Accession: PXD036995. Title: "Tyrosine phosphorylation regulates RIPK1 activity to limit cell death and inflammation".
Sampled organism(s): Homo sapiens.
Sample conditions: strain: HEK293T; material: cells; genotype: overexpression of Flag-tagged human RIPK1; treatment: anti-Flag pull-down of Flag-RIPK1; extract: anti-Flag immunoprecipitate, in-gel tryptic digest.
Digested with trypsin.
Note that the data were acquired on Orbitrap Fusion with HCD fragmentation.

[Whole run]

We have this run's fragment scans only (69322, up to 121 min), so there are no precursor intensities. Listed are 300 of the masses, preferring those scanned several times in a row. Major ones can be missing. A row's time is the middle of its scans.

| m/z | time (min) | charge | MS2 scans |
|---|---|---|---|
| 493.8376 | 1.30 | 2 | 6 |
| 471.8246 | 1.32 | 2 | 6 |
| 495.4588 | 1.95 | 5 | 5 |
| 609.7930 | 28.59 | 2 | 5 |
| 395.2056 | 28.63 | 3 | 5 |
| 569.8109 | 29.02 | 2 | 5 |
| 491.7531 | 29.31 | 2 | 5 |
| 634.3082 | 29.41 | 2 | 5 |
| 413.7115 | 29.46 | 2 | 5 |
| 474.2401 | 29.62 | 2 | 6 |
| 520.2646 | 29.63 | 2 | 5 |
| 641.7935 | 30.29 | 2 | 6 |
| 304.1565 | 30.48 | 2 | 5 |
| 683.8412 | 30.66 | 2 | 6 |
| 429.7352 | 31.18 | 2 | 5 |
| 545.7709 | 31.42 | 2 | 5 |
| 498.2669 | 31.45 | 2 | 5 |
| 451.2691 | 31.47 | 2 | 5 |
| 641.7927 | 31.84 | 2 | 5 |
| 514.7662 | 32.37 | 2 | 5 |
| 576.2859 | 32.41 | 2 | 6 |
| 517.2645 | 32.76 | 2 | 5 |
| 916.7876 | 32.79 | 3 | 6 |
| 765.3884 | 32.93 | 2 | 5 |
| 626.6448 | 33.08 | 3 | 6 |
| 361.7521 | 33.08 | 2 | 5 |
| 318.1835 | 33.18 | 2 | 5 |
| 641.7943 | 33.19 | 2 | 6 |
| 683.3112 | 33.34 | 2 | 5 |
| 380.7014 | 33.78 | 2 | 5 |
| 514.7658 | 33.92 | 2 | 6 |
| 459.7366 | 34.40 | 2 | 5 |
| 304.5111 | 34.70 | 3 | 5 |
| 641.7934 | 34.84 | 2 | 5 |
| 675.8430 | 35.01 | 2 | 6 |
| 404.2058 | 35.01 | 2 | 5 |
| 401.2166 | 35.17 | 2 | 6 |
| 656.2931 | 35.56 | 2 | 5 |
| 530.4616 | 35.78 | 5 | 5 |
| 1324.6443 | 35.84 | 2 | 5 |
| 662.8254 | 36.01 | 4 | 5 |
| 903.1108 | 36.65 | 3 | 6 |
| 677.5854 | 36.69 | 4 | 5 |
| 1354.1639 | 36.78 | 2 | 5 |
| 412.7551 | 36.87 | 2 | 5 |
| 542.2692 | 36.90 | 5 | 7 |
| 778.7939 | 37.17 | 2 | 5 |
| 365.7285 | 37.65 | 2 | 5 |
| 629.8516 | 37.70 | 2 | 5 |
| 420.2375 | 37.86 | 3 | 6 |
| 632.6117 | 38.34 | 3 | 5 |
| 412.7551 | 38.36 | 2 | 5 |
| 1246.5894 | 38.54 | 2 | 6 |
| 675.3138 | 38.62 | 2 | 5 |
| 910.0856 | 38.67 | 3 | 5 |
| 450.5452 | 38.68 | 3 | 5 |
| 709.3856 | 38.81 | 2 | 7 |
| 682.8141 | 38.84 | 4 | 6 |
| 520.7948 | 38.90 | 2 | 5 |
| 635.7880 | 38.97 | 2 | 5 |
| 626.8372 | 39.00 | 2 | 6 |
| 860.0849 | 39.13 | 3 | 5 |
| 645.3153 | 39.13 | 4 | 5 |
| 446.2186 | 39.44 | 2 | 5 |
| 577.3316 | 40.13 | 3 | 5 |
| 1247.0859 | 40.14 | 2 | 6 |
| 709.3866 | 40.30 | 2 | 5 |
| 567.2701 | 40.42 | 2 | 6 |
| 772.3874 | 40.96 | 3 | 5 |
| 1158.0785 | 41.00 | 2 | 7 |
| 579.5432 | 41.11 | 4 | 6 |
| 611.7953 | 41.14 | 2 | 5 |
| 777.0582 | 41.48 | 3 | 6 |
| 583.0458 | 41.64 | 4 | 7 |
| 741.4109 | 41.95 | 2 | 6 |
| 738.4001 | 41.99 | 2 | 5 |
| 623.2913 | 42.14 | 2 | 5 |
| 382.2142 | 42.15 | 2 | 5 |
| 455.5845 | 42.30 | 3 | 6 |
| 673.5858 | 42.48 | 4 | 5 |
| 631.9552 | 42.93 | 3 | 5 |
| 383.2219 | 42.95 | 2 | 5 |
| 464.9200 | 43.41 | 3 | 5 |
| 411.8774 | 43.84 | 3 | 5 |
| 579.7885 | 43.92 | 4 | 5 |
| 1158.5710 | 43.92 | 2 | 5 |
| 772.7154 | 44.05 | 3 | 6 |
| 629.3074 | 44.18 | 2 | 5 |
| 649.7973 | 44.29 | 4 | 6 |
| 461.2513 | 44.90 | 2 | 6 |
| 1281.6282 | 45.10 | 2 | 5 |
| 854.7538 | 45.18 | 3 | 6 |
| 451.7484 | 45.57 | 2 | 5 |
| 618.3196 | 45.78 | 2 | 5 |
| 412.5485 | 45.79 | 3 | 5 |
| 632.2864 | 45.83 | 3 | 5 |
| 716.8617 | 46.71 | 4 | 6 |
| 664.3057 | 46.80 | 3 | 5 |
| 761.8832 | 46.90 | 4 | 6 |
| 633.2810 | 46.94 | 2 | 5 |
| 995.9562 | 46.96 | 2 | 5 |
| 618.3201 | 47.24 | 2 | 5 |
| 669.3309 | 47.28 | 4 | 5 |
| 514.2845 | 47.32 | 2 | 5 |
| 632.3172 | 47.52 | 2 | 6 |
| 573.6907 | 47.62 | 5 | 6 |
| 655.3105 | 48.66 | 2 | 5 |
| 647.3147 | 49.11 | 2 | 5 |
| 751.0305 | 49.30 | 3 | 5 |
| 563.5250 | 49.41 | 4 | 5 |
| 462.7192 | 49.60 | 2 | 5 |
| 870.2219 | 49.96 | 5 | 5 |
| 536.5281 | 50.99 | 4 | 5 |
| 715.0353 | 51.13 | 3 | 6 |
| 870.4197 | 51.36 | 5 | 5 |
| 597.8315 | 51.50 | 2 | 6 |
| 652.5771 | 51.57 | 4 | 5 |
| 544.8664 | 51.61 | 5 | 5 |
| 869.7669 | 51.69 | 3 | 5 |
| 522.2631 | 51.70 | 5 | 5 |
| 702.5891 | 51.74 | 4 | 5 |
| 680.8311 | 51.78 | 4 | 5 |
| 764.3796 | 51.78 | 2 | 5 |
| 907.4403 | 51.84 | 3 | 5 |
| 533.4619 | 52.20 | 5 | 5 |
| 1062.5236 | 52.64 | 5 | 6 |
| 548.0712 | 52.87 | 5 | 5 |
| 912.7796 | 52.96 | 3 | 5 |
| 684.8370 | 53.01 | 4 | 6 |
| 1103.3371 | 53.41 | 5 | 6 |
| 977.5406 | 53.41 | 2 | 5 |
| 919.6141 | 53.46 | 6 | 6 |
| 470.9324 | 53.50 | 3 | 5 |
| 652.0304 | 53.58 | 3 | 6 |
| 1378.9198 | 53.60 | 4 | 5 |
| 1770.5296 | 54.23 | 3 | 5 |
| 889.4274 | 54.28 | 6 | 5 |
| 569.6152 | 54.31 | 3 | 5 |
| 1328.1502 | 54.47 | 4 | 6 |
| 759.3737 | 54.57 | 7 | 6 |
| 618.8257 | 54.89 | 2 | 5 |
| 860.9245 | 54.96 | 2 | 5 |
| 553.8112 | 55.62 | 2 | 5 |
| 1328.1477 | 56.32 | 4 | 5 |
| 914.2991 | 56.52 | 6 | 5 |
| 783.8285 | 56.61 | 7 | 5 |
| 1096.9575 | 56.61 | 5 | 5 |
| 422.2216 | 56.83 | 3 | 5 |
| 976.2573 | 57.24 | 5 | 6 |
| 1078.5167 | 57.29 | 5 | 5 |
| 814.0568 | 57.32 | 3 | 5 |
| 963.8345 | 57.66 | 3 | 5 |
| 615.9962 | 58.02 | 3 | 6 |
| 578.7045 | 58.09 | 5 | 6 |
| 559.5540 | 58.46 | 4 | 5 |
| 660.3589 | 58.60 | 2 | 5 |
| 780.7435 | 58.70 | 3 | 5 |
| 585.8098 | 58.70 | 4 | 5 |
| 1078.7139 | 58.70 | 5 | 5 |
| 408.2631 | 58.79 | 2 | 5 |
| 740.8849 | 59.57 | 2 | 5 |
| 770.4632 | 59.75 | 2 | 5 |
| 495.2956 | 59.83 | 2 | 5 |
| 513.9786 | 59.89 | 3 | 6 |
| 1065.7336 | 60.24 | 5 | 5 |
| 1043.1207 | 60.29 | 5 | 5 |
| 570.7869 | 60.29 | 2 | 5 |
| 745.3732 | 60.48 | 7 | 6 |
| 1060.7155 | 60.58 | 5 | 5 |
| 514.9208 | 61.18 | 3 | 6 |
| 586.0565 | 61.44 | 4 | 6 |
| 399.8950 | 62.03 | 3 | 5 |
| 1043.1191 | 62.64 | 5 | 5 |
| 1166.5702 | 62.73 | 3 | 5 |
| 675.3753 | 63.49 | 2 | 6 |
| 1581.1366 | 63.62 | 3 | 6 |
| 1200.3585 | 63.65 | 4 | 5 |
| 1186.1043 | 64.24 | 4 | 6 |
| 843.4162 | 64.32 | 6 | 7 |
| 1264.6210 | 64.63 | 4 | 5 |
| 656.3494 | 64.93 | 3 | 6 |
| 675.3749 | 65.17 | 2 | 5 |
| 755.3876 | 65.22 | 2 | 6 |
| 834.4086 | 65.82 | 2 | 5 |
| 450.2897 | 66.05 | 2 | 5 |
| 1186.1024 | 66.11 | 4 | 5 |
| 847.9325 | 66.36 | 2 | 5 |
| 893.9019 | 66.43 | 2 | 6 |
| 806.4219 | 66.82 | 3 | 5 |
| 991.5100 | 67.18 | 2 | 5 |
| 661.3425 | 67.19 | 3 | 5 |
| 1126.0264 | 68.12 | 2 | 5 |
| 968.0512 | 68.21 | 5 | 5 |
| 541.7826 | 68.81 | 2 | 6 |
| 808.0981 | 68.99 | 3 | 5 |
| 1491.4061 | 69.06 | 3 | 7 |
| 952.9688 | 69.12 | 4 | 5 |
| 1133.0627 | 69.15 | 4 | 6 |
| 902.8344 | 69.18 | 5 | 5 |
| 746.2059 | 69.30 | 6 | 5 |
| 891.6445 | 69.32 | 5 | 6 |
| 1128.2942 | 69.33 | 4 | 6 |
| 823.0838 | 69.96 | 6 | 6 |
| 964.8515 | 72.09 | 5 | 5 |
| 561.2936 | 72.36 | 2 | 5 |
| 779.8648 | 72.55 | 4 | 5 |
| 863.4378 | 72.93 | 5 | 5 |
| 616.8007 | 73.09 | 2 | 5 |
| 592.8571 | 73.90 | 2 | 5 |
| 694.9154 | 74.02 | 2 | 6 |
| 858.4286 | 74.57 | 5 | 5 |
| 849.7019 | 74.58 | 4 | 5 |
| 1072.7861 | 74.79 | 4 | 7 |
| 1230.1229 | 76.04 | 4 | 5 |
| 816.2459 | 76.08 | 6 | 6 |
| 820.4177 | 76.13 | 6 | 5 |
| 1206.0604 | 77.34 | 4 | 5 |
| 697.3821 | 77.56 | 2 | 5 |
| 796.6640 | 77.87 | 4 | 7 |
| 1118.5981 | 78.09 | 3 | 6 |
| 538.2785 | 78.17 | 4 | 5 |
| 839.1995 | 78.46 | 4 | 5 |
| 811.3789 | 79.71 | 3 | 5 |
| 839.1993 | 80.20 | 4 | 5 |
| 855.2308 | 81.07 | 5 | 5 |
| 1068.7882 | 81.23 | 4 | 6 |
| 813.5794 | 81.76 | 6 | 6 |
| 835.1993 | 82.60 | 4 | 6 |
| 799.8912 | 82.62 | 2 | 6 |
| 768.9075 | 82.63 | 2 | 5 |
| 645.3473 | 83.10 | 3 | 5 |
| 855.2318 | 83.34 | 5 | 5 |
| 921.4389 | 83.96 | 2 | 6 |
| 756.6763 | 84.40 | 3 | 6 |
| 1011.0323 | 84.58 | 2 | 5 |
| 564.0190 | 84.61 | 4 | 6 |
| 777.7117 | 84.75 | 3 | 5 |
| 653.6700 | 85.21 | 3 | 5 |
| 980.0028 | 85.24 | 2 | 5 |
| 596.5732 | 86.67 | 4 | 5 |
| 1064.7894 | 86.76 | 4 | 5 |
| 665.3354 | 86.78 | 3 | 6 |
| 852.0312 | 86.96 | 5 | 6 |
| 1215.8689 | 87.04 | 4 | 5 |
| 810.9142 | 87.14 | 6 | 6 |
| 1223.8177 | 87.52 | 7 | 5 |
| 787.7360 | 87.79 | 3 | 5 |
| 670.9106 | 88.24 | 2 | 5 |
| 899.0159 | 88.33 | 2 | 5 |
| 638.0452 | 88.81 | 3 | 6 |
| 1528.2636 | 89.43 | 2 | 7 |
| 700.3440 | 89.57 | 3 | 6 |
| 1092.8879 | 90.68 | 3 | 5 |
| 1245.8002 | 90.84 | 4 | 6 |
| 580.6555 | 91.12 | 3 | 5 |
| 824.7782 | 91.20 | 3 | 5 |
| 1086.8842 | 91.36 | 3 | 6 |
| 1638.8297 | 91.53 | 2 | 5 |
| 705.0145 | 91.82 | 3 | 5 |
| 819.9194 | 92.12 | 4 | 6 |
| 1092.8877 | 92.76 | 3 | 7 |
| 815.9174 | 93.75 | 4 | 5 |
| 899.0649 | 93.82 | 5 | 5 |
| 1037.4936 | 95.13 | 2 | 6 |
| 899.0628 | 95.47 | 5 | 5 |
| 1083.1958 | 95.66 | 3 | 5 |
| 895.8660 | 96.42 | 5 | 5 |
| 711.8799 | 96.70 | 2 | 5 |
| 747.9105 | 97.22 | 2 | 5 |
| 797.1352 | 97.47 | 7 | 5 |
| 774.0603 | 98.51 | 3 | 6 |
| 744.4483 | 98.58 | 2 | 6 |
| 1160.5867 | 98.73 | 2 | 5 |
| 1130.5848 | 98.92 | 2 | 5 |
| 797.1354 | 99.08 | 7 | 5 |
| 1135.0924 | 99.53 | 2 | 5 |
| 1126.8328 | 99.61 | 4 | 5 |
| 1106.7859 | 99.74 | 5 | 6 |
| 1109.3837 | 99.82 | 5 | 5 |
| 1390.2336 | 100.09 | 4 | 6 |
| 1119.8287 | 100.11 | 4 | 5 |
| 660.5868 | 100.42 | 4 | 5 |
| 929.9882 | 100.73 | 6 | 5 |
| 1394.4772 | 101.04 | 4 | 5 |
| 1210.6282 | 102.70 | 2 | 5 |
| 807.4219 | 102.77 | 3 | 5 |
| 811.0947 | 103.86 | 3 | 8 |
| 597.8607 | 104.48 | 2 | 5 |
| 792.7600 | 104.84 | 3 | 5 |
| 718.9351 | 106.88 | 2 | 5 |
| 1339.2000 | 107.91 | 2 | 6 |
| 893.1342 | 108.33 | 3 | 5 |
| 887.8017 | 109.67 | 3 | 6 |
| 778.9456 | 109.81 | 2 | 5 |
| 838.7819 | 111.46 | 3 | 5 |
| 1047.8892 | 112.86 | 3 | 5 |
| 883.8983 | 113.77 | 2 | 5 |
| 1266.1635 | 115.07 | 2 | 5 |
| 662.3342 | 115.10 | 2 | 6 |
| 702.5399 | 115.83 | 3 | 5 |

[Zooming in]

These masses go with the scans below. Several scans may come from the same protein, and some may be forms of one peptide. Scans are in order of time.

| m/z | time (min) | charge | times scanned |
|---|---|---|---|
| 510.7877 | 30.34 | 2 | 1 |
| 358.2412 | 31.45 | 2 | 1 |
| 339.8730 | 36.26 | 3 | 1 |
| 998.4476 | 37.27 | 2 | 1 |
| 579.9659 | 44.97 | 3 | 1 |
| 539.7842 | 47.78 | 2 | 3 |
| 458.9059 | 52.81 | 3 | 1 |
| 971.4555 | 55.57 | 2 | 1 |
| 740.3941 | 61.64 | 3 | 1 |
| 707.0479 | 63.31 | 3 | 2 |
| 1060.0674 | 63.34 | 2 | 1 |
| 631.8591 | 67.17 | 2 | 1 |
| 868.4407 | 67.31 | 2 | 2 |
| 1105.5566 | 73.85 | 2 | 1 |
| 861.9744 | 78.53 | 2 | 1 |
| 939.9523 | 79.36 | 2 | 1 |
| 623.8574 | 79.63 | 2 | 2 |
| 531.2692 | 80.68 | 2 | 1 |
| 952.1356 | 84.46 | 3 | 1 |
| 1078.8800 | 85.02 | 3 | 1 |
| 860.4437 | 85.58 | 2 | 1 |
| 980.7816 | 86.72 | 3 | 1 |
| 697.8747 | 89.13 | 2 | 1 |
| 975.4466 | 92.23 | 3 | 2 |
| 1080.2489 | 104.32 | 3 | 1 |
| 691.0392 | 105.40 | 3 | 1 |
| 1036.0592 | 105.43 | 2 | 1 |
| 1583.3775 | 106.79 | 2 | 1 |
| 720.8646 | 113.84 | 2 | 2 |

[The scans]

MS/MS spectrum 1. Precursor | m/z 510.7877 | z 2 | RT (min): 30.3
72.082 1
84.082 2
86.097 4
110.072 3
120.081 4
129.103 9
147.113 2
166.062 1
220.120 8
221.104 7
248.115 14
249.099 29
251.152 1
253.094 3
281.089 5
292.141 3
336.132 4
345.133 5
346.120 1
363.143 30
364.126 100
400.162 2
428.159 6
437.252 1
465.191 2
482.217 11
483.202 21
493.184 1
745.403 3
Peak assignments: 147.11 -> y1, 745.40 -> y6, 437.25 -> y7²⁺, 129.10 -> y1-H2O, 84.08 -> Imm-K-NH3, 86.10 -> Imm-L/I, 110.07 -> Imm-H, 120.08 -> Imm-F
Best match: FKNFLHSK - 0.90

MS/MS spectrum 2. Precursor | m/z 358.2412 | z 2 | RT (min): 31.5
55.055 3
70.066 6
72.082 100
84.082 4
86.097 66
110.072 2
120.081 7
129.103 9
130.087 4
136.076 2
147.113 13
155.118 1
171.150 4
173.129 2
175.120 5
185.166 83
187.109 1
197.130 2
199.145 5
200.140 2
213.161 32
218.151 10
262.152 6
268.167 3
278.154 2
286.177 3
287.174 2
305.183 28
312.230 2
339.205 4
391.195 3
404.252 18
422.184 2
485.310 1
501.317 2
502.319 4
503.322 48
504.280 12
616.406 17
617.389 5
Peak assignments: 147.11 -> y1, 218.15 -> y2, 305.18 -> y3, 404.25 -> y4, 503.32 -> y5, 616.41 -> y6, 213.16 -> b2, 312.23 -> b3, 129.10 -> y1-H2O, 130.09 -> y1-NH3, 200.14 -> y2-H2O, 287.17 -> y3-H2O, 485.31 -> y5-H2O, 185.17 -> a2, 171.15 -> internal VV-CO, 187.11 -> internal VS, 199.15 -> internal VV, 268.17 -> internal VVS-H2O, 286.18 -> internal VVS, 72.08 -> Imm-V, 84.08 -> Imm-K-NH3, 86.10 -> Imm-L/I
Best match: VLVVSAK - 0.99

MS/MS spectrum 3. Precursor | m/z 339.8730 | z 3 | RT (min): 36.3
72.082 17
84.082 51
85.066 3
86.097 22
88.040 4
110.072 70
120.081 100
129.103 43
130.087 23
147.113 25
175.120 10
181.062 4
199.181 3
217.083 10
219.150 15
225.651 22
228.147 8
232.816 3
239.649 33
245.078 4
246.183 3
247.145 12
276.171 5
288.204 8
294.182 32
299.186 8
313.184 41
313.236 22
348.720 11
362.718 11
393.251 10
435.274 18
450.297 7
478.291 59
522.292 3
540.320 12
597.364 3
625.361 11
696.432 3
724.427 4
Peak assignments: 147.11 -> y1, 294.18 -> y2, 393.25 -> y3, 540.32 -> y4, 228.15 -> b2, 478.29 -> b4, 239.65 -> b4²⁺, 625.36 -> b5, 313.18 -> b5²⁺, 724.43 -> b6, 362.72 -> b6²⁺, 129.10 -> y1-H2O, 130.09 -> y1-NH3, 276.17 -> y2-H2O, 313.24 -> a3, 450.30 -> a4, 597.36 -> a5, 696.43 -> a6, 219.15 -> internal FV-CO, 247.15 -> internal FV, 72.08 -> Imm-V, 84.08 -> Imm-K-NH3, 86.10 -> Imm-L/I, 110.07 -> Imm-H, 120.08 -> Imm-F
Best match: RALHFVFK - 0.99

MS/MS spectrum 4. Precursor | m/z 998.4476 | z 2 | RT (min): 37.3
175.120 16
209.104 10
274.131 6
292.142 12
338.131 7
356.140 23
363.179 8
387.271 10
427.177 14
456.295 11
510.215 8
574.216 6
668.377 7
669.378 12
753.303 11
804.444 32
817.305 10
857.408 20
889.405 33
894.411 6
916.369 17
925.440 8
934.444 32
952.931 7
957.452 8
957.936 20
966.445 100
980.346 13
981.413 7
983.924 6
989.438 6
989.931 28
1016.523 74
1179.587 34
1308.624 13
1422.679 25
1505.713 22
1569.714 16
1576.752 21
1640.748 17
Peak assignments: 175.12 -> y1, 387.27 -> y3, 804.44 -> y7, 1016.52 -> y9, 1179.59 -> y10, 1308.62 -> y11, 1422.68 -> y12, 1569.71 -> y13, 1640.75 -> y14, 889.41 -> y15²⁺, 356.14 -> b3, 427.18 -> b4, 574.22 -> b5, 817.31 -> b7, 1505.71 -> y13-CH4SO, 1576.75 -> y14-CH4SO, 857.41 -> y15-CH4SO²⁺, 292.14 -> b3-CH4SO, 338.13 -> b3-H2O, 363.18 -> b4-CH4SO, 510.22 -> b5-CH4SO, 753.30 -> b7-CH4SO, 916.37 -> b8-CH4SO, 966.45 -> p-CH4SO²⁺, 989.44 -> p-H2O²⁺, 989.93 -> p-NH3²⁺, 209.10 -> internal AH
Best match: M(ox)AHAM(ox)NEYPDSC(cam)AVLVR - 0.99

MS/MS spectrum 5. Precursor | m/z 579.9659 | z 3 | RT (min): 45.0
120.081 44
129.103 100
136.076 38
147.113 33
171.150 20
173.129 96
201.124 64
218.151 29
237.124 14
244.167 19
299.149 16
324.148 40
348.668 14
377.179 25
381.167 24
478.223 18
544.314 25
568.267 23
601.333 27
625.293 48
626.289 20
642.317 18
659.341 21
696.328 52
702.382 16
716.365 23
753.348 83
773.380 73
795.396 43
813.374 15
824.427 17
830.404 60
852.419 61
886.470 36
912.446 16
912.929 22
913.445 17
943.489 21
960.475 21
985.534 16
Peak assignments: 147.11 -> y1, 625.29 -> y5, 696.33 -> y6, 348.67 -> y6²⁺, 753.35 -> y7, 377.18 -> y7²⁺, 129.10 -> y1-H2O, 120.08 -> Imm-F, 136.08 -> Imm-Y
Best match: QNILQFIQGAEYEGK - 0.90

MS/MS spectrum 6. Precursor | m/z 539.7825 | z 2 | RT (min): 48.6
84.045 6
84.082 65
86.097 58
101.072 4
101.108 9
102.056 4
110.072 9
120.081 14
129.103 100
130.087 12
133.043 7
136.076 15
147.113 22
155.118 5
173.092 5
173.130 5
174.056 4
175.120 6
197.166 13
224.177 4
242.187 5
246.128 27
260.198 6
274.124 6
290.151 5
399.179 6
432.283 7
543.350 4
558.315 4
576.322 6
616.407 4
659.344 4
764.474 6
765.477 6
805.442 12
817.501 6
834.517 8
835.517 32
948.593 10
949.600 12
Peak assignments: 147.11 -> y1, 260.20 -> y2, 805.44 -> y6, 274.12 -> b2, 129.10 -> y1-H2O, 130.09 -> y1-NH3, 242.19 -> y2-H2O, 133.04 -> a1, 246.13 -> a2, 399.18 -> internal FNH, 84.08 -> Imm-K-NH3, 86.10 -> Imm-L/I, 101.11 -> Imm-K, 110.07 -> Imm-H, 120.08 -> Imm-F
Best match: C(cam)LFNHFLK - 0.90

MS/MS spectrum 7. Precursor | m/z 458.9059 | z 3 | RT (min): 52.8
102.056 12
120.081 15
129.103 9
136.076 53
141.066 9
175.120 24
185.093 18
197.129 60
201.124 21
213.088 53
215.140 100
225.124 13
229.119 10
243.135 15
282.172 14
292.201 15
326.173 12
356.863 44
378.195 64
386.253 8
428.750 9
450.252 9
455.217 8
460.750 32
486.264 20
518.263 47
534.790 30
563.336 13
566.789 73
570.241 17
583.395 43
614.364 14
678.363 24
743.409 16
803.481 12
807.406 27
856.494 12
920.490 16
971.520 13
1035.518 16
Peak assignments: 175.12 -> y1, 450.25 -> y3, 563.34 -> y4, 282.17 -> y4²⁺, 678.36 -> y5, 807.41 -> y6, 920.49 -> y7, 460.75 -> y7²⁺, 1035.52 -> y8, 518.26 -> y8²⁺, 566.79 -> y9²⁺, 378.20 -> y9³⁺, 243.14 -> b2, 455.22 -> b4, 386.25 -> y3-CH4SO, 614.36 -> y5-CH4SO, 743.41 -> y6-CH4SO, 856.49 -> y7-CH4SO, 428.75 -> y7-CH4SO²⁺, 971.52 -> y8-CH4SO, 486.26 -> y8-CH4SO²⁺, 534.79 -> y9-CH4SO²⁺, 225.12 -> b2-H2O, 102.06 -> a1, 215.14 -> a2, 185.09 -> internal PD-CO, 201.12 -> internal DL-CO, 213.09 -> internal PD, 229.12 -> internal DL, 326.17 -> internal LPD, 570.24 -> internal PDLED
Best match: ELPDLEDLM(ox)KR - 0.99

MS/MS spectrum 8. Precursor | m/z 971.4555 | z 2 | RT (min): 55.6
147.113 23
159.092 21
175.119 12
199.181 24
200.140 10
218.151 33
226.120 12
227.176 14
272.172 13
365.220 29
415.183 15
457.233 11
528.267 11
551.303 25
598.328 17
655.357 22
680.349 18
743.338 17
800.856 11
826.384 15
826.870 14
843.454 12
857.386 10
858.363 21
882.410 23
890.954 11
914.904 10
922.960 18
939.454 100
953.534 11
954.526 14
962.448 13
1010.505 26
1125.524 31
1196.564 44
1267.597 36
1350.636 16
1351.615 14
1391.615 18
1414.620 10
Peak assignments: 147.11 -> y1, 218.15 -> y2, 365.22 -> y3, 551.30 -> y4, 680.35 -> y5, 882.41 -> y7, 1010.51 -> y8, 1125.52 -> y9, 1196.56 -> y10, 1267.60 -> y11, 1414.62 -> y12, 743.34 -> y13²⁺, 800.86 -> y14²⁺, 858.36 -> y15²⁺, 914.90 -> y16²⁺, 227.18 -> b2, 457.23 -> b4, 528.27 -> b5, 1391.62 -> b13, 200.14 -> y2-H2O, 1350.64 -> y12-CH4SO, 199.18 -> a2, 939.45 -> p-CH4SO²⁺, 962.45 -> p-H2O²⁺, 415.18 -> internal LDDA, 159.09 -> Imm-W
Best match: LLDDAM(ox)AADKSDEWFAK - 0.99

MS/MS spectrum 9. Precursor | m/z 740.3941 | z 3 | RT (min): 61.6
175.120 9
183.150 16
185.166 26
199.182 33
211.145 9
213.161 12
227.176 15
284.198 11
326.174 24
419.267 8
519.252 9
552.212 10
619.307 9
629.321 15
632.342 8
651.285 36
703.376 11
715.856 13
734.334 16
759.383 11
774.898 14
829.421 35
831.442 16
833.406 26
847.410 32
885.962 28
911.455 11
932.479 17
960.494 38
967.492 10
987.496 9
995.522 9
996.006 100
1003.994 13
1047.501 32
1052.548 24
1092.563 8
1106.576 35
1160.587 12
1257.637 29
Peak assignments: 759.38 -> y6, 1106.58 -> y9, 774.90 -> y13²⁺, 831.44 -> y14²⁺, 911.46 -> y15²⁺, 1003.99 -> y17²⁺, 213.16 -> b2, 185.17 -> a2
Best match: LVNAC(cam)LAEELPHIHAFEQK - 0.90

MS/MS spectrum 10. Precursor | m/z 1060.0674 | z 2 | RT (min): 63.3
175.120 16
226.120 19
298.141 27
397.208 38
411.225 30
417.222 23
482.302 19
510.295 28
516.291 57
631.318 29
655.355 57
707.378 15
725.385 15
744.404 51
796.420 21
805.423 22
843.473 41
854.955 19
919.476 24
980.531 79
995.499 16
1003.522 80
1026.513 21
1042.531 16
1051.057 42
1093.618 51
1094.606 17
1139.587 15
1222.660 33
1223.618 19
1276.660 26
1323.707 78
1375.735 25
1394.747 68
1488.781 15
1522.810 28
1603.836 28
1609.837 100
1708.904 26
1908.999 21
Peak assignments: 175.12 -> y1, 417.22 -> y4, 516.29 -> y5, 631.32 -> y6, 744.40 -> y7, 843.47 -> y8, 980.53 -> y9, 1093.62 -> y10, 1222.66 -> y11, 1323.71 -> y12, 1394.75 -> y13, 1522.81 -> y14, 1609.84 -> y15, 805.42 -> y15²⁺, 1708.90 -> y16, 854.96 -> y16²⁺, 919.48 -> y17²⁺, 1909.00 -> y18, 1003.52 -> y19²⁺, 411.23 -> b4, 510.30 -> b5, 725.39 -> b7, 796.42 -> b8, 1026.51 -> b10, 1276.66 -> b12, 1375.74 -> b13, 1603.84 -> b15, 707.38 -> b7-H2O, 482.30 -> a5, 1051.06 -> p-H2O²⁺, 298.14 -> internal PAE, 397.21 -> internal PAEV
Best match: IPAEVSQATELHVLDVAGNR - 0.99

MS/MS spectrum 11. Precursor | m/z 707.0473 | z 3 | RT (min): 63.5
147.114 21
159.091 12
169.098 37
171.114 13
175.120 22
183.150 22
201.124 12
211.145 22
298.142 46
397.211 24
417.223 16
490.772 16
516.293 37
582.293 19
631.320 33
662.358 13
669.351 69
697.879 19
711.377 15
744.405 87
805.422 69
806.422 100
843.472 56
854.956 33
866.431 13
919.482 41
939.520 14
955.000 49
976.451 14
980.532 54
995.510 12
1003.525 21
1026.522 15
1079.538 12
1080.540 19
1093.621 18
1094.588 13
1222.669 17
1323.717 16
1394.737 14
The same neutral mass as scan 10, at another charge and at about the same time. Shared peaks include that scan's y10, y11, y12, y13, y15²⁺, y16²⁺, y17²⁺ and y19²⁺.
Peak assignments: 175.12 -> y1, 417.22 -> y4, 516.29 -> y5, 631.32 -> y6, 744.41 -> y7, 843.47 -> y8, 980.53 -> y9, 490.77 -> y9²⁺, 1093.62 -> y10, 1222.67 -> y11, 1323.72 -> y12, 662.36 -> y12²⁺, 1394.74 -> y13, 697.88 -> y13²⁺, 805.42 -> y15²⁺, 854.96 -> y16²⁺, 919.48 -> y17²⁺, 955.00 -> y18²⁺, 1003.53 -> y19²⁺, 669.35 -> y19³⁺, 211.15 -> b2, 1026.52 -> b10, 183.15 -> a2, 169.10 -> internal PA, 171.11 -> internal VA, 298.14 -> internal PAE, 397.21 -> internal PAEV
Best match: IPAEVSQATELHVLDVAGNR - 0.99

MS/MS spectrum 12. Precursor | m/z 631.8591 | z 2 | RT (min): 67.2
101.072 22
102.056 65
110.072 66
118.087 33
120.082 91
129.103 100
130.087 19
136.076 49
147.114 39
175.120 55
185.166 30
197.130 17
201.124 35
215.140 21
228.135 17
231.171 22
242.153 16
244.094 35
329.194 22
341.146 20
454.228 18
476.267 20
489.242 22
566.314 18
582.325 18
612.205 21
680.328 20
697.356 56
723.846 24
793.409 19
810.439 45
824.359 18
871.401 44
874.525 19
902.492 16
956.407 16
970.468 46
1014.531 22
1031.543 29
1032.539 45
Peak assignments: 175.12 -> y1, 329.19 -> y3, 476.27 -> y4, 874.53 -> y8, 242.15 -> b3, 1031.54 -> b10, 120.08 -> Imm-F
Best match: AAVM(ox)ATLLFPGR - 0.90

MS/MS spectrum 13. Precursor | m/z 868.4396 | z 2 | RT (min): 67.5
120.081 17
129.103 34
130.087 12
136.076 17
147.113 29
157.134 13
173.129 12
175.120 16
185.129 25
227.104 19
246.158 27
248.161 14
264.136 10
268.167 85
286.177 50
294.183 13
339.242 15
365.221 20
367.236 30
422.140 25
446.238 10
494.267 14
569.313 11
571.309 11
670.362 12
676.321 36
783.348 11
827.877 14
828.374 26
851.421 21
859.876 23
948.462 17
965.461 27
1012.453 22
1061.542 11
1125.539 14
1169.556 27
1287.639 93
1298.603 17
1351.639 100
Peak assignments: 175.12 -> y1, 246.16 -> y2, 783.35 -> y6, 1012.45 -> y8, 1125.54 -> y9, 1351.64 -> y11, 676.32 -> y11²⁺, 185.13 -> b2, 286.18 -> b3, 948.46 -> y8-CH4SO, 1061.54 -> y9-CH4SO, 1287.64 -> y11-CH4SO, 268.17 -> b3-H2O, 367.24 -> b4-H2O, 157.13 -> a2, 227.10 -> internal PE, 120.08 -> Imm-F
Best match: ALTVPELTQQM(ox)FDAR - 0.99
Likely interfering peptide: QYM(ox)EGFNDELEAFK (2+, m/z 868.88): 147.11 -> y1, 294.18 -> y2, 365.22 -> y3, 851.42 -> y7, 965.46 -> y8, 1169.56 -> y10, 1298.60 -> y11

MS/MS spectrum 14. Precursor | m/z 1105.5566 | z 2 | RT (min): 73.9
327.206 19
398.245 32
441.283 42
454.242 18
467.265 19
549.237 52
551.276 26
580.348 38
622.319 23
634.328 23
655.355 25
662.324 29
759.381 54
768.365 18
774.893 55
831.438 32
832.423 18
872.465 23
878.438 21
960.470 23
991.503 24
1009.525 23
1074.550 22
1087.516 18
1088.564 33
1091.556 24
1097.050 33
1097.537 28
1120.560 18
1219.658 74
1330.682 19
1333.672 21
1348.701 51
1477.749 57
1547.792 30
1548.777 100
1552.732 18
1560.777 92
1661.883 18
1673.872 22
Compared with scan 9, the neutral mass is about 9.06 Da lighter. The peaks in common include that scan's y6, y13²⁺ and y14²⁺.
Peak assignments: 551.28 -> y4, 622.32 -> y5, 759.38 -> y6, 872.47 -> y7, 1009.53 -> y8, 1219.66 -> y10, 1348.70 -> y11, 1477.75 -> y12, 1548.78 -> y13, 774.89 -> y13²⁺, 1661.88 -> y14, 831.44 -> y14²⁺, 327.21 -> b3, 398.25 -> b4, 549.24 -> b5, 662.32 -> b6, 991.50 -> y8-H2O, 1088.56 -> y9-H2O, 1330.68 -> y11-H2O, 1087.52 -> b10-NH3, 634.33 -> a6, 1097.05 -> p-NH3²⁺
Best match: LVNAC(triox)LAEELPHIHAFEQK - 0.90

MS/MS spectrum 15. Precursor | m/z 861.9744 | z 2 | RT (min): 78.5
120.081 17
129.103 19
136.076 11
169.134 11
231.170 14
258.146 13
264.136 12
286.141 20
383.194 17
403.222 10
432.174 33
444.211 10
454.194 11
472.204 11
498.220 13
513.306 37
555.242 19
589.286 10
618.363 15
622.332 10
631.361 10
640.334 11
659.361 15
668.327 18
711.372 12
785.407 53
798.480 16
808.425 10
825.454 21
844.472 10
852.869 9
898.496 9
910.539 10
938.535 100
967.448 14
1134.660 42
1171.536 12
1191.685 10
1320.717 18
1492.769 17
Peak assignments: 231.17 -> y2, 403.22 -> y4, 589.29 -> y6, 785.41 -> y8, 898.50 -> y9, 513.31 -> b5, 825.45 -> b8, 938.54 -> b9, 1134.66 -> b11, 1191.69 -> b12, 1320.72 -> b13, 1492.77 -> b15, 808.43 -> b8-NH3, 910.54 -> a9, 286.14 -> internal GLD, 383.19 -> internal GLDP, 498.22 -> internal PVGEN(deam), 555.24 -> internal PVGEN(deam)G
Best match: KVGLDPSQLPVGEN(deam)GIV - 0.85; or anything else - 0.15

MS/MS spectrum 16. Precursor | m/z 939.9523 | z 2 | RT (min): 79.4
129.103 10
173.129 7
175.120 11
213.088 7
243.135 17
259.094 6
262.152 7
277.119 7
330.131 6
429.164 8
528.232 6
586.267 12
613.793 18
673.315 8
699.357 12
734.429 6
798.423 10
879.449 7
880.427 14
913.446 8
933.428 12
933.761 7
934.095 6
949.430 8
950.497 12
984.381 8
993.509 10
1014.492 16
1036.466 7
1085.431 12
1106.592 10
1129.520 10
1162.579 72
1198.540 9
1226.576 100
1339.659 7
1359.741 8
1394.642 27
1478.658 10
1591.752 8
Peak assignments: 175.12 -> y1, 262.15 -> y2, 984.38 -> y8, 1085.43 -> y9, 1394.64 -> y12, 243.14 -> b2
Best match: ELIEPVLTC(cam)FNDADSR - 0.90
Likely interfering peptide: GTKQEEFESIEEALPDTDVLYM(ox)TR (3+, m/z 939.78): 586.27 -> y4, 673.32 -> b6, 699.36 -> y5, 798.42 -> y6, 913.45 -> y7, 949.43 -> b8, 1014.49 -> y8, 1036.47 -> b9, 1129.52 -> y9, 1226.58 -> y10, 1339.66 -> y11, 1591.75 -> b14

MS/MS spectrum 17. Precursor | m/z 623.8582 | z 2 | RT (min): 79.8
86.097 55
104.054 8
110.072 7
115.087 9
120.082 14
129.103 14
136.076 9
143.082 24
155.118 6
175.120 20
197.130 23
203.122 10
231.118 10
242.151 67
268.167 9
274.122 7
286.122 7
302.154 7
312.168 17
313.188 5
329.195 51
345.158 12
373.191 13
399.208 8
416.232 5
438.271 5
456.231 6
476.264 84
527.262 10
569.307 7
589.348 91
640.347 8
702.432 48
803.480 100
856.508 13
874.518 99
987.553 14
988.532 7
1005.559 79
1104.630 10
Against scan 12, this peptide measures about 16.00 Da lighter. The peaks in common include scan 12's b3, y1, y3, y4 and y8.
Peak assignments: 175.12 -> y1, 329.20 -> y3, 476.26 -> y4, 589.35 -> y5, 702.43 -> y6, 803.48 -> y7, 874.52 -> y8, 1005.56 -> y9, 1104.63 -> y10, 143.08 -> b2, 242.15 -> b3, 373.19 -> b4, 312.17 -> y3-NH3, 856.51 -> y8-H2O, 987.55 -> y9-H2O, 988.53 -> y9-NH3, 527.26 -> b6-H2O, 640.35 -> b7-H2O, 115.09 -> a2, 203.12 -> internal VM-CO, 231.12 -> internal VM, 302.15 -> internal AVM, 86.10 -> Imm-L/I, 104.05 -> Imm-M, 120.08 -> Imm-F
Best match: AAVMATLLFPGR - 0.99

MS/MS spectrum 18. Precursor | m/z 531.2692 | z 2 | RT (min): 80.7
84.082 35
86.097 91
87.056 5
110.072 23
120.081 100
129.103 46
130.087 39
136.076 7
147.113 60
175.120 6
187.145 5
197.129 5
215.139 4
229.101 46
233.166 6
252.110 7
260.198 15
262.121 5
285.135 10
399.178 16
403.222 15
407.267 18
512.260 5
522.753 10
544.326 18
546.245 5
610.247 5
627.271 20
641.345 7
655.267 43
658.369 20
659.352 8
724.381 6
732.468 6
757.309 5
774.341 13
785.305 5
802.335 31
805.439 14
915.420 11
Compared with scan 6, this peptide measures about 17.03 Da lighter. The peaks in common include scan 6's y1, y2 and y6.
Peak assignments: 147.11 -> y1, 260.20 -> y2, 407.27 -> y3, 544.33 -> y4, 658.37 -> y5, 805.44 -> y6, 403.22 -> y6²⁺, 655.27 -> b5, 802.34 -> b6, 915.42 -> b7, 129.10 -> y1-H2O, 130.09 -> y1-NH3, 641.35 -> y5-NH3, 785.31 -> b6-NH3, 229.10 -> a2, 627.27 -> a5, 774.34 -> a6, 522.75 -> p-NH3²⁺, 252.11 -> internal NH, 262.12 -> internal FN, 285.14 -> internal HF, 399.18 -> internal FNH, 512.26 -> internal LFNH, 546.25 -> internal FNHF, 84.08 -> Imm-K-NH3, 86.10 -> Imm-L/I, 87.06 -> Imm-N, 110.07 -> Imm-H, 120.08 -> Imm-F
Best match: C(pyrocam)LFNHFLK - 0.75; or anything else - 0.25

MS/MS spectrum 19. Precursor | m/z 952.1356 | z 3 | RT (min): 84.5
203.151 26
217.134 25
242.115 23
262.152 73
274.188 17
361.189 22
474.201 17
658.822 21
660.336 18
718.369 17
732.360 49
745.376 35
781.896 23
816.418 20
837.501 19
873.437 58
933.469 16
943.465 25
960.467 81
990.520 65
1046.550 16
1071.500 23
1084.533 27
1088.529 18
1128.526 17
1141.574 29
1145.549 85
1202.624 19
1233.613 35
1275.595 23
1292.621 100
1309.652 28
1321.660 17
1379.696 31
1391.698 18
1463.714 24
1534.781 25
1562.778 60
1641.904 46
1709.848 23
Peak assignments: 1084.53 -> y19²⁺, 1233.61 -> y22²⁺, 242.12 -> b3, 990.52 -> b9, 658.82 -> b12²⁺, 1463.71 -> b13, 732.36 -> b13²⁺, 474.20 -> internal PDNF
Best match: SGPFGQLFRPDNFIFGQTGAGNNWAK(fo) - 0.30; or SGPFGQLFRPDNFIFGQT(fo)GAGNNWAK - 0.05; or anything else - 0.65
The site of the modification is ambiguous.

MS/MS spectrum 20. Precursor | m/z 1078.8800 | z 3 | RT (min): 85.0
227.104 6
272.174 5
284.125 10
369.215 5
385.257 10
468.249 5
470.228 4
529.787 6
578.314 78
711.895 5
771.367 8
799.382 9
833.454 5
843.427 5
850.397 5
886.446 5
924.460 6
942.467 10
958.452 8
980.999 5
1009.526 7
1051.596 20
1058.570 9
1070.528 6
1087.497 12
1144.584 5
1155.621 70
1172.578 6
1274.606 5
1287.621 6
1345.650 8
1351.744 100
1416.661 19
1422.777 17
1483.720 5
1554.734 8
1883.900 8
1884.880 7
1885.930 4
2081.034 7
Peak assignments: 272.17 -> y2, 385.26 -> y3, 833.45 -> y7, 1058.57 -> y9, 529.79 -> y9²⁺, 1155.62 -> y10, 578.31 -> y10²⁺, 1351.74 -> y12, 1422.78 -> y13, 711.90 -> y13²⁺, 799.38 -> b7, 1009.53 -> b9, 1172.58 -> b10, 1287.62 -> b11, 1416.66 -> b12, 850.40 -> b15²⁺, 1883.90 -> b17, 227.10 -> internal EP, 284.13 -> internal PEG, 468.25 -> internal PEGLA, 470.23 -> internal DPKE
Best match: LTDPKEDPIYDEPEGLAPVPPQGLYDLPR - 0.90

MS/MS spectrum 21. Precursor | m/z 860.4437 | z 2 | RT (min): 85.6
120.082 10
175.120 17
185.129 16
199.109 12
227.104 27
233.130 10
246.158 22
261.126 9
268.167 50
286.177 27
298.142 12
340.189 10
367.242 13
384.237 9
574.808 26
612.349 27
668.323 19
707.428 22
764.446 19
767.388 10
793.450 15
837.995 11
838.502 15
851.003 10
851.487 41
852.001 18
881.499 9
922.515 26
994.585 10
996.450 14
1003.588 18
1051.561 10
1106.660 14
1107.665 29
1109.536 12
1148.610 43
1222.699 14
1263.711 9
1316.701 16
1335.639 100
Relative to scan 13, the neutral mass is about 15.99 Da lighter. The peaks in common include that scan's b2, b3, y1 and y2. Shifted by that mass, divided by the ion's charge: that scan's y9 to 1109.54, y11 to 1335.64, y11²⁺ to 668.32.
Peak assignments: 175.12 -> y1, 246.16 -> y2, 1109.54 -> y9, 1335.64 -> y11, 668.32 -> y11²⁺, 185.13 -> b2, 286.18 -> b3, 268.17 -> b3-H2O, 120.08 -> Imm-F
Best match: ALTVPELTQQMFDAR - 0.99
Likely interfering peptide: LPELAPTAPLPYPAPEASGPPAVAPR (3+, m/z 860.48): 340.19 -> b3, 764.45 -> y8, 793.45 -> b8, 922.52 -> y10, 1003.59 -> b10, 1051.56 -> y11, 1148.61 -> y12, 1316.70 -> y14

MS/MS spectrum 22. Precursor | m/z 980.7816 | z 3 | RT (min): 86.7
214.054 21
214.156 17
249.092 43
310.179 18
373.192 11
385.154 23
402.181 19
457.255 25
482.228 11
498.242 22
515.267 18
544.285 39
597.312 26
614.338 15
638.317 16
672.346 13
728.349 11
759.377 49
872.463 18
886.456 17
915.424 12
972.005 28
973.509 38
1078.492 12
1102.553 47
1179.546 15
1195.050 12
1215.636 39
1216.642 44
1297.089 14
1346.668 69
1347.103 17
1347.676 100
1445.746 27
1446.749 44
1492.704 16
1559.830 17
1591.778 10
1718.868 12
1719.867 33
Peak assignments: 310.18 -> y2, 482.23 -> y4, 638.32 -> y6, 915.42 -> y8, 1078.49 -> y9, 1179.55 -> y10, 1492.70 -> y13, 1591.78 -> y14, 1195.05 -> y21²⁺, 1297.09 -> y23²⁺, 249.09 -> b2
Best match: TM(ox)VGFGPEDDHFVAELTYNYGVGDYK - 0.90

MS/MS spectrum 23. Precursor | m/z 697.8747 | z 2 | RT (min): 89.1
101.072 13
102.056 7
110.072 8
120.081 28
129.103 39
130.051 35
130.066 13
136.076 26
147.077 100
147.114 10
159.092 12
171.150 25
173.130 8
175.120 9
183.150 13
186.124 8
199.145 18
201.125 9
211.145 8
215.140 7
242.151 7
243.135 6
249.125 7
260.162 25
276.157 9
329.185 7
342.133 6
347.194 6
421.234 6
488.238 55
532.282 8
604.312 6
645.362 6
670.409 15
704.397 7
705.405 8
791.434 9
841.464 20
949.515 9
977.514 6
Peak assignments: 147.08 -> y1, 260.16 -> y2, 347.19 -> y3, 604.31 -> y5, 199.15 -> b2, 791.43 -> b7, 977.51 -> b8, 130.05 -> y1-NH3, 242.15 -> y2-H2O, 243.14 -> y2-NH3, 329.19 -> y3-H2O, 532.28 -> b5-H2O, 645.36 -> b6-H2O, 171.15 -> a2, 949.52 -> a8, 173.13 -> internal SL-CO, 201.13 -> internal SL, 101.07 -> Imm-Q, 136.08 -> Imm-Y, 159.09 -> Imm-W
Best match: VVYTSLQWASLQ - 0.99

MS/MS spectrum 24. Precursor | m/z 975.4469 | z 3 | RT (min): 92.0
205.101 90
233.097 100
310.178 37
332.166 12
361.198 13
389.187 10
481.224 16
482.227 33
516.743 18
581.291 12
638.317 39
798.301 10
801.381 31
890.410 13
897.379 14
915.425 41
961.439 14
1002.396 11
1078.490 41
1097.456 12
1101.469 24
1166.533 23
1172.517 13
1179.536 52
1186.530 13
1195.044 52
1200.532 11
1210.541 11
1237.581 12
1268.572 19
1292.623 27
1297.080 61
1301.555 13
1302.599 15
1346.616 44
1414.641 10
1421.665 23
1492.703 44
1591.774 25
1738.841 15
Compared with scan 22, this peptide measures about 16.00 Da lighter. Shared peaks include that scan's y6, y8, y9, y10, y13, y14, y21²⁺ and y23²⁺.
Peak assignments: 310.18 -> y2, 482.23 -> y4, 581.29 -> y5, 638.32 -> y6, 801.38 -> y7, 915.43 -> y8, 1078.49 -> y9, 1179.54 -> y10, 1292.62 -> y11, 1421.67 -> y12, 1492.70 -> y13, 1591.77 -> y14, 1738.84 -> y15, 1166.53 -> y20²⁺, 1195.04 -> y21²⁺, 1268.57 -> y22²⁺, 1297.08 -> y23²⁺, 1346.62 -> y24²⁺, 233.10 -> b2, 332.17 -> b3, 389.19 -> b4, 1172.52 -> b21²⁺, 1186.53 -> y21-NH3²⁺, 205.10 -> a2
Best match: TMVGFGPEDDHFVAELTYNYGVGDYK - 0.99

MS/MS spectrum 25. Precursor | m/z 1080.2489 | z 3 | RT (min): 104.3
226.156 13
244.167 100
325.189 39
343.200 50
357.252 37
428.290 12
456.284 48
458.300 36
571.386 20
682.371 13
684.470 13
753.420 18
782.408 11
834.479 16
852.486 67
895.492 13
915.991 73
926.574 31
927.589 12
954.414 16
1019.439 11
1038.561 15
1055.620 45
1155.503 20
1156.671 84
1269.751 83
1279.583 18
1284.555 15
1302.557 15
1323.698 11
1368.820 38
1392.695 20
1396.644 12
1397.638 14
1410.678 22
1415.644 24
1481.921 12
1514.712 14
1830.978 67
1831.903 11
Peak assignments: 244.17 -> y2, 357.25 -> y3, 458.30 -> y4, 571.39 -> y5, 684.47 -> y6, 926.57 -> y8, 1055.62 -> y9, 1156.67 -> y10, 1269.75 -> y11, 1368.82 -> y12, 1481.92 -> y13, 343.20 -> b3, 456.28 -> b4, 753.42 -> b7, 852.49 -> b8, 1038.56 -> b10, 226.16 -> y2-H2O, 325.19 -> b3-H2O, 834.48 -> b8-H2O, 1396.64 -> b13-H2O, 1397.64 -> b13-NH3, 428.29 -> a4
Best match: LTQLPEAVGEC(cam)ESLTELVLTENQLLTLPK - 0.99

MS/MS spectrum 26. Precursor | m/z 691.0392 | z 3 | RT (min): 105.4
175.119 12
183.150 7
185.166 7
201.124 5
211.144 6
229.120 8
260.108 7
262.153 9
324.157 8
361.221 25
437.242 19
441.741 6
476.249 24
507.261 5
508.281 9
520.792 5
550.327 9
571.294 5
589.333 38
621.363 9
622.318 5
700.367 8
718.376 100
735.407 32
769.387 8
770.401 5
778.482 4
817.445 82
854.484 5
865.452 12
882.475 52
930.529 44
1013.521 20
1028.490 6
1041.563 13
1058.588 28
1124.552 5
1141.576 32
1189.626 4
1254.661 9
Peak assignments: 175.12 -> y1, 262.15 -> y2, 361.22 -> y3, 476.25 -> y4, 589.33 -> y5, 718.38 -> y6, 817.45 -> y7, 930.53 -> y8, 1058.59 -> y9, 1189.63 -> y10, 211.14 -> b2, 437.24 -> b4, 550.33 -> b5, 621.36 -> b6, 735.41 -> b7, 882.48 -> b8, 1013.52 -> b9, 1141.58 -> b10, 1254.66 -> b11, 700.37 -> y6-H2O, 1041.56 -> y9-NH3, 520.79 -> y9-H2O²⁺, 865.45 -> b8-NH3, 1124.55 -> b10-NH3, 183.15 -> a2, 854.48 -> a8, 201.12 -> internal VE-CO, 229.12 -> internal VE, 260.11 -> internal MQ, 324.16 -> internal PPE, 508.28 -> internal PPEIA, 622.32 -> internal PPEIAN
Best match: LPPEIANFMQLVELDVSR - 0.95

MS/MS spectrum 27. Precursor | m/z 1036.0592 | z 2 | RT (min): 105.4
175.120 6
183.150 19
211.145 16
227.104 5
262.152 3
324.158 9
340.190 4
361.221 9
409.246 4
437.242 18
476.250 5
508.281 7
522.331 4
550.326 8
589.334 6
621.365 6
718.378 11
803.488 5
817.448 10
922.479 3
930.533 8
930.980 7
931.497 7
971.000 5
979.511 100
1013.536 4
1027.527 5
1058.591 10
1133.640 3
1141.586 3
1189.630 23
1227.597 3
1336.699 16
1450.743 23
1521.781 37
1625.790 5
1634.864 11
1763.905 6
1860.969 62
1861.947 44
The same neutral mass as scan 26, in a different charge state and at about the same time. Shared peaks include that scan's y3, y4, y5, y6, y7, y8, y9 and y10.
Peak assignments: 175.12 -> y1, 262.15 -> y2, 361.22 -> y3, 476.25 -> y4, 589.33 -> y5, 718.38 -> y6, 817.45 -> y7, 930.53 -> y8, 1058.59 -> y9, 1189.63 -> y10, 1336.70 -> y11, 1450.74 -> y12, 1521.78 -> y13, 1634.86 -> y14, 1763.91 -> y15, 1860.97 -> y16, 930.98 -> y16²⁺, 979.51 -> y17²⁺, 211.15 -> b2, 437.24 -> b4, 550.33 -> b5, 621.37 -> b6, 1141.59 -> b10, 922.48 -> y16-NH3²⁺, 971.00 -> y17-NH3²⁺, 183.15 -> a2, 409.25 -> a4, 522.33 -> a5, 227.10 -> internal PE, 324.16 -> internal PPE, 340.19 -> internal PEI, 508.28 -> internal PPEIA
Best match: LPPEIANFMQLVELDVSR - 0.99

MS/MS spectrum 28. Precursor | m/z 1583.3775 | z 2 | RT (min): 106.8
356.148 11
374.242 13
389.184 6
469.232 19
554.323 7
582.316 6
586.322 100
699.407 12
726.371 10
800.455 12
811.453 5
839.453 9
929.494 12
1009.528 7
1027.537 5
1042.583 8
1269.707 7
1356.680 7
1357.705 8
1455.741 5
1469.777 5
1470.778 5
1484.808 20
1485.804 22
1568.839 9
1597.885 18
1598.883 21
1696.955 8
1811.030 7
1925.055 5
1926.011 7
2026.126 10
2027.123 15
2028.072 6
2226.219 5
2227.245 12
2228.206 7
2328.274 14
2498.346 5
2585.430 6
Peak assignments: 374.24 -> y4, 586.32 -> y6, 699.41 -> y7, 800.46 -> y8, 929.49 -> y9, 1042.58 -> y10, 1269.71 -> y12, 1484.81 -> y14, 1597.89 -> y15, 1696.96 -> y16, 1925.06 -> y18, 2026.13 -> y19, 2226.22 -> y21, 469.23 -> b4, 582.32 -> b5, 726.37 -> b7, 839.45 -> b8, 1027.54 -> b10, 1469.78 -> b14, 1568.84 -> b15, 1009.53 -> b10-H2O, 554.32 -> a5, 356.15 -> internal PEE, 1470.78 -> b14 M+1, 1485.80 -> y14 M+1, 1598.88 -> y15 M+1, 2027.12 -> y19 M+1
Best match: LPEEISGLTSLTDLVISQNLLETIPDGIGK - 0.99

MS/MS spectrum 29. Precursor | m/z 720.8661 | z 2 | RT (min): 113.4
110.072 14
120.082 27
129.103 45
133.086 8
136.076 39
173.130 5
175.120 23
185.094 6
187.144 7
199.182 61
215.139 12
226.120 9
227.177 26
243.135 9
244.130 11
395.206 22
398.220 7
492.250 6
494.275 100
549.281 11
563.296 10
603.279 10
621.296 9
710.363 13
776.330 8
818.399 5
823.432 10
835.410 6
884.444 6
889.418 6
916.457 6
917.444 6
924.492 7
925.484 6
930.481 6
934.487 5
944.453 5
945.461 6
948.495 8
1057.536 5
Peak assignments: no ion series assigned
Best match: no confident match

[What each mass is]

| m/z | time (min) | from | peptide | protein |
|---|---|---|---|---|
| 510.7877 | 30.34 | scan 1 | FKNFLHSK | RLIG1 |
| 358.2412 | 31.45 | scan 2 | VLVVSAK | BOLA2 |
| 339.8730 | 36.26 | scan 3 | RALHFVFK | GLOD4 |
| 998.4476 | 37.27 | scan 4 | M(ox)AHAM(ox)NEYPDSC(cam)AVLVR | APIP |
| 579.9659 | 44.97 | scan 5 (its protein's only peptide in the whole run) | QNILQFIQGAEYEGK | ANKRD42 (rests on one peptide) |
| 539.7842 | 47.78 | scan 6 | C(cam)LFNHFLK | RLIG1 |
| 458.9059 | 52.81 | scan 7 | ELPDLEDLM(ox)KR | GLOD4 |
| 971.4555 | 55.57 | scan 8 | LLDDAM(ox)AADKSDEWFAK | GLOD4 |
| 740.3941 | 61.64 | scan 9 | LVNAC(cam)LAEELPHIHAFEQK | BOLA2 |
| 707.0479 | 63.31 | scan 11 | IPAEVSQATELHVLDVAGNR | LRRC1 |
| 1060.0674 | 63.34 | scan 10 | IPAEVSQATELHVLDVAGNR | LRRC1 |
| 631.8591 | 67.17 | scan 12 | AAVM(ox)ATLLFPGR | APIP |
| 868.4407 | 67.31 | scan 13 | ALTVPELTQQM(ox)FDAR | TUBB6 |
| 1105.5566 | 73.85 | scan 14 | LVNAC(triox)LAEELPHIHAFEQK | BOLA2 |
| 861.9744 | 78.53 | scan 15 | KVGLDPSQLPVGEN(deam)GIV | APIP |
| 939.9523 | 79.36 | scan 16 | ELIEPVLTC(cam)FNDADSR | VAC14 |
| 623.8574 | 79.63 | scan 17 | AAVMATLLFPGR | APIP |
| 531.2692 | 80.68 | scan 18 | C(pyrocam)LFNHFLK (uncertain) | RLIG1, if the peptide is right |
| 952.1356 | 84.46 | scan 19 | SGPFGQLFRPDNFIFGQTGAGNNWAK(fo) (only a guess) | TUBB6, if the peptide is right |
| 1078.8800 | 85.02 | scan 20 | LTDPKEDPIYDEPEGLAPVPPQGLYDLPR | DOK1 |
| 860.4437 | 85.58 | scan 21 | ALTVPELTQQMFDAR | TUBB6 |
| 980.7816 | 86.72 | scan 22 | TM(ox)VGFGPEDDHFVAELTYNYGVGDYK | GLOD4 |
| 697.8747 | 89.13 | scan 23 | VVYTSLQWASLQ | TSEN34 |
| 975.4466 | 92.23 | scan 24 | TMVGFGPEDDHFVAELTYNYGVGDYK | GLOD4 |
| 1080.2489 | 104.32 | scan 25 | LTQLPEAVGEC(cam)ESLTELVLTENQLLTLPK | LRRC1 |
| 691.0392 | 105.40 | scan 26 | LPPEIANFMQLVELDVSR | LRRC1 |
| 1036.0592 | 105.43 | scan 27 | LPPEIANFMQLVELDVSR | LRRC1 |
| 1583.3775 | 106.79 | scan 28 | LPEEISGLTSLTDLVISQNLLETIPDGIGK | LRRC1 |
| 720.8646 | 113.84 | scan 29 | unknown | - |

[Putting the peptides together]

- Scans 1 and 6: 2 peptides of RNA ligase 1 (RLIG1, Q8N999). These scans cover residues 90-97 and 302-309 of its 325 residues. Scan 18 may belong here too.
- Scans 2, 9 and 14: 2 peptides of BolA-like protein 2 (BOLA2, Q9H3K6). These scans cover residues 37-43 and 55-73 of its 86 residues.
- Scans 3, 7, 8, 22 and 24: 4 peptides of Glyoxalase domain-containing protein 4 (GLOD4, Q9HC38). These scans cover residues 5-12, 71-96, 225-235 and 289-305 of its 313 residues.
- Scans 4, 12, 15 and 17: 3 peptides of Methylthioribulose-1-phosphate dehydratase (APIP, Q96GX9). These scans cover residues 120-131, 177-193 and 226-242 of its 242 residues.
- Scans 10, 11, 25, 26, 27 and 28: 4 peptides of Leucine-rich repeat-containing protein 1 (LRRC1, Q9BTT6). These scans cover residues 74-91, 235-264, 278-306 and 350-369 of its 524 residues.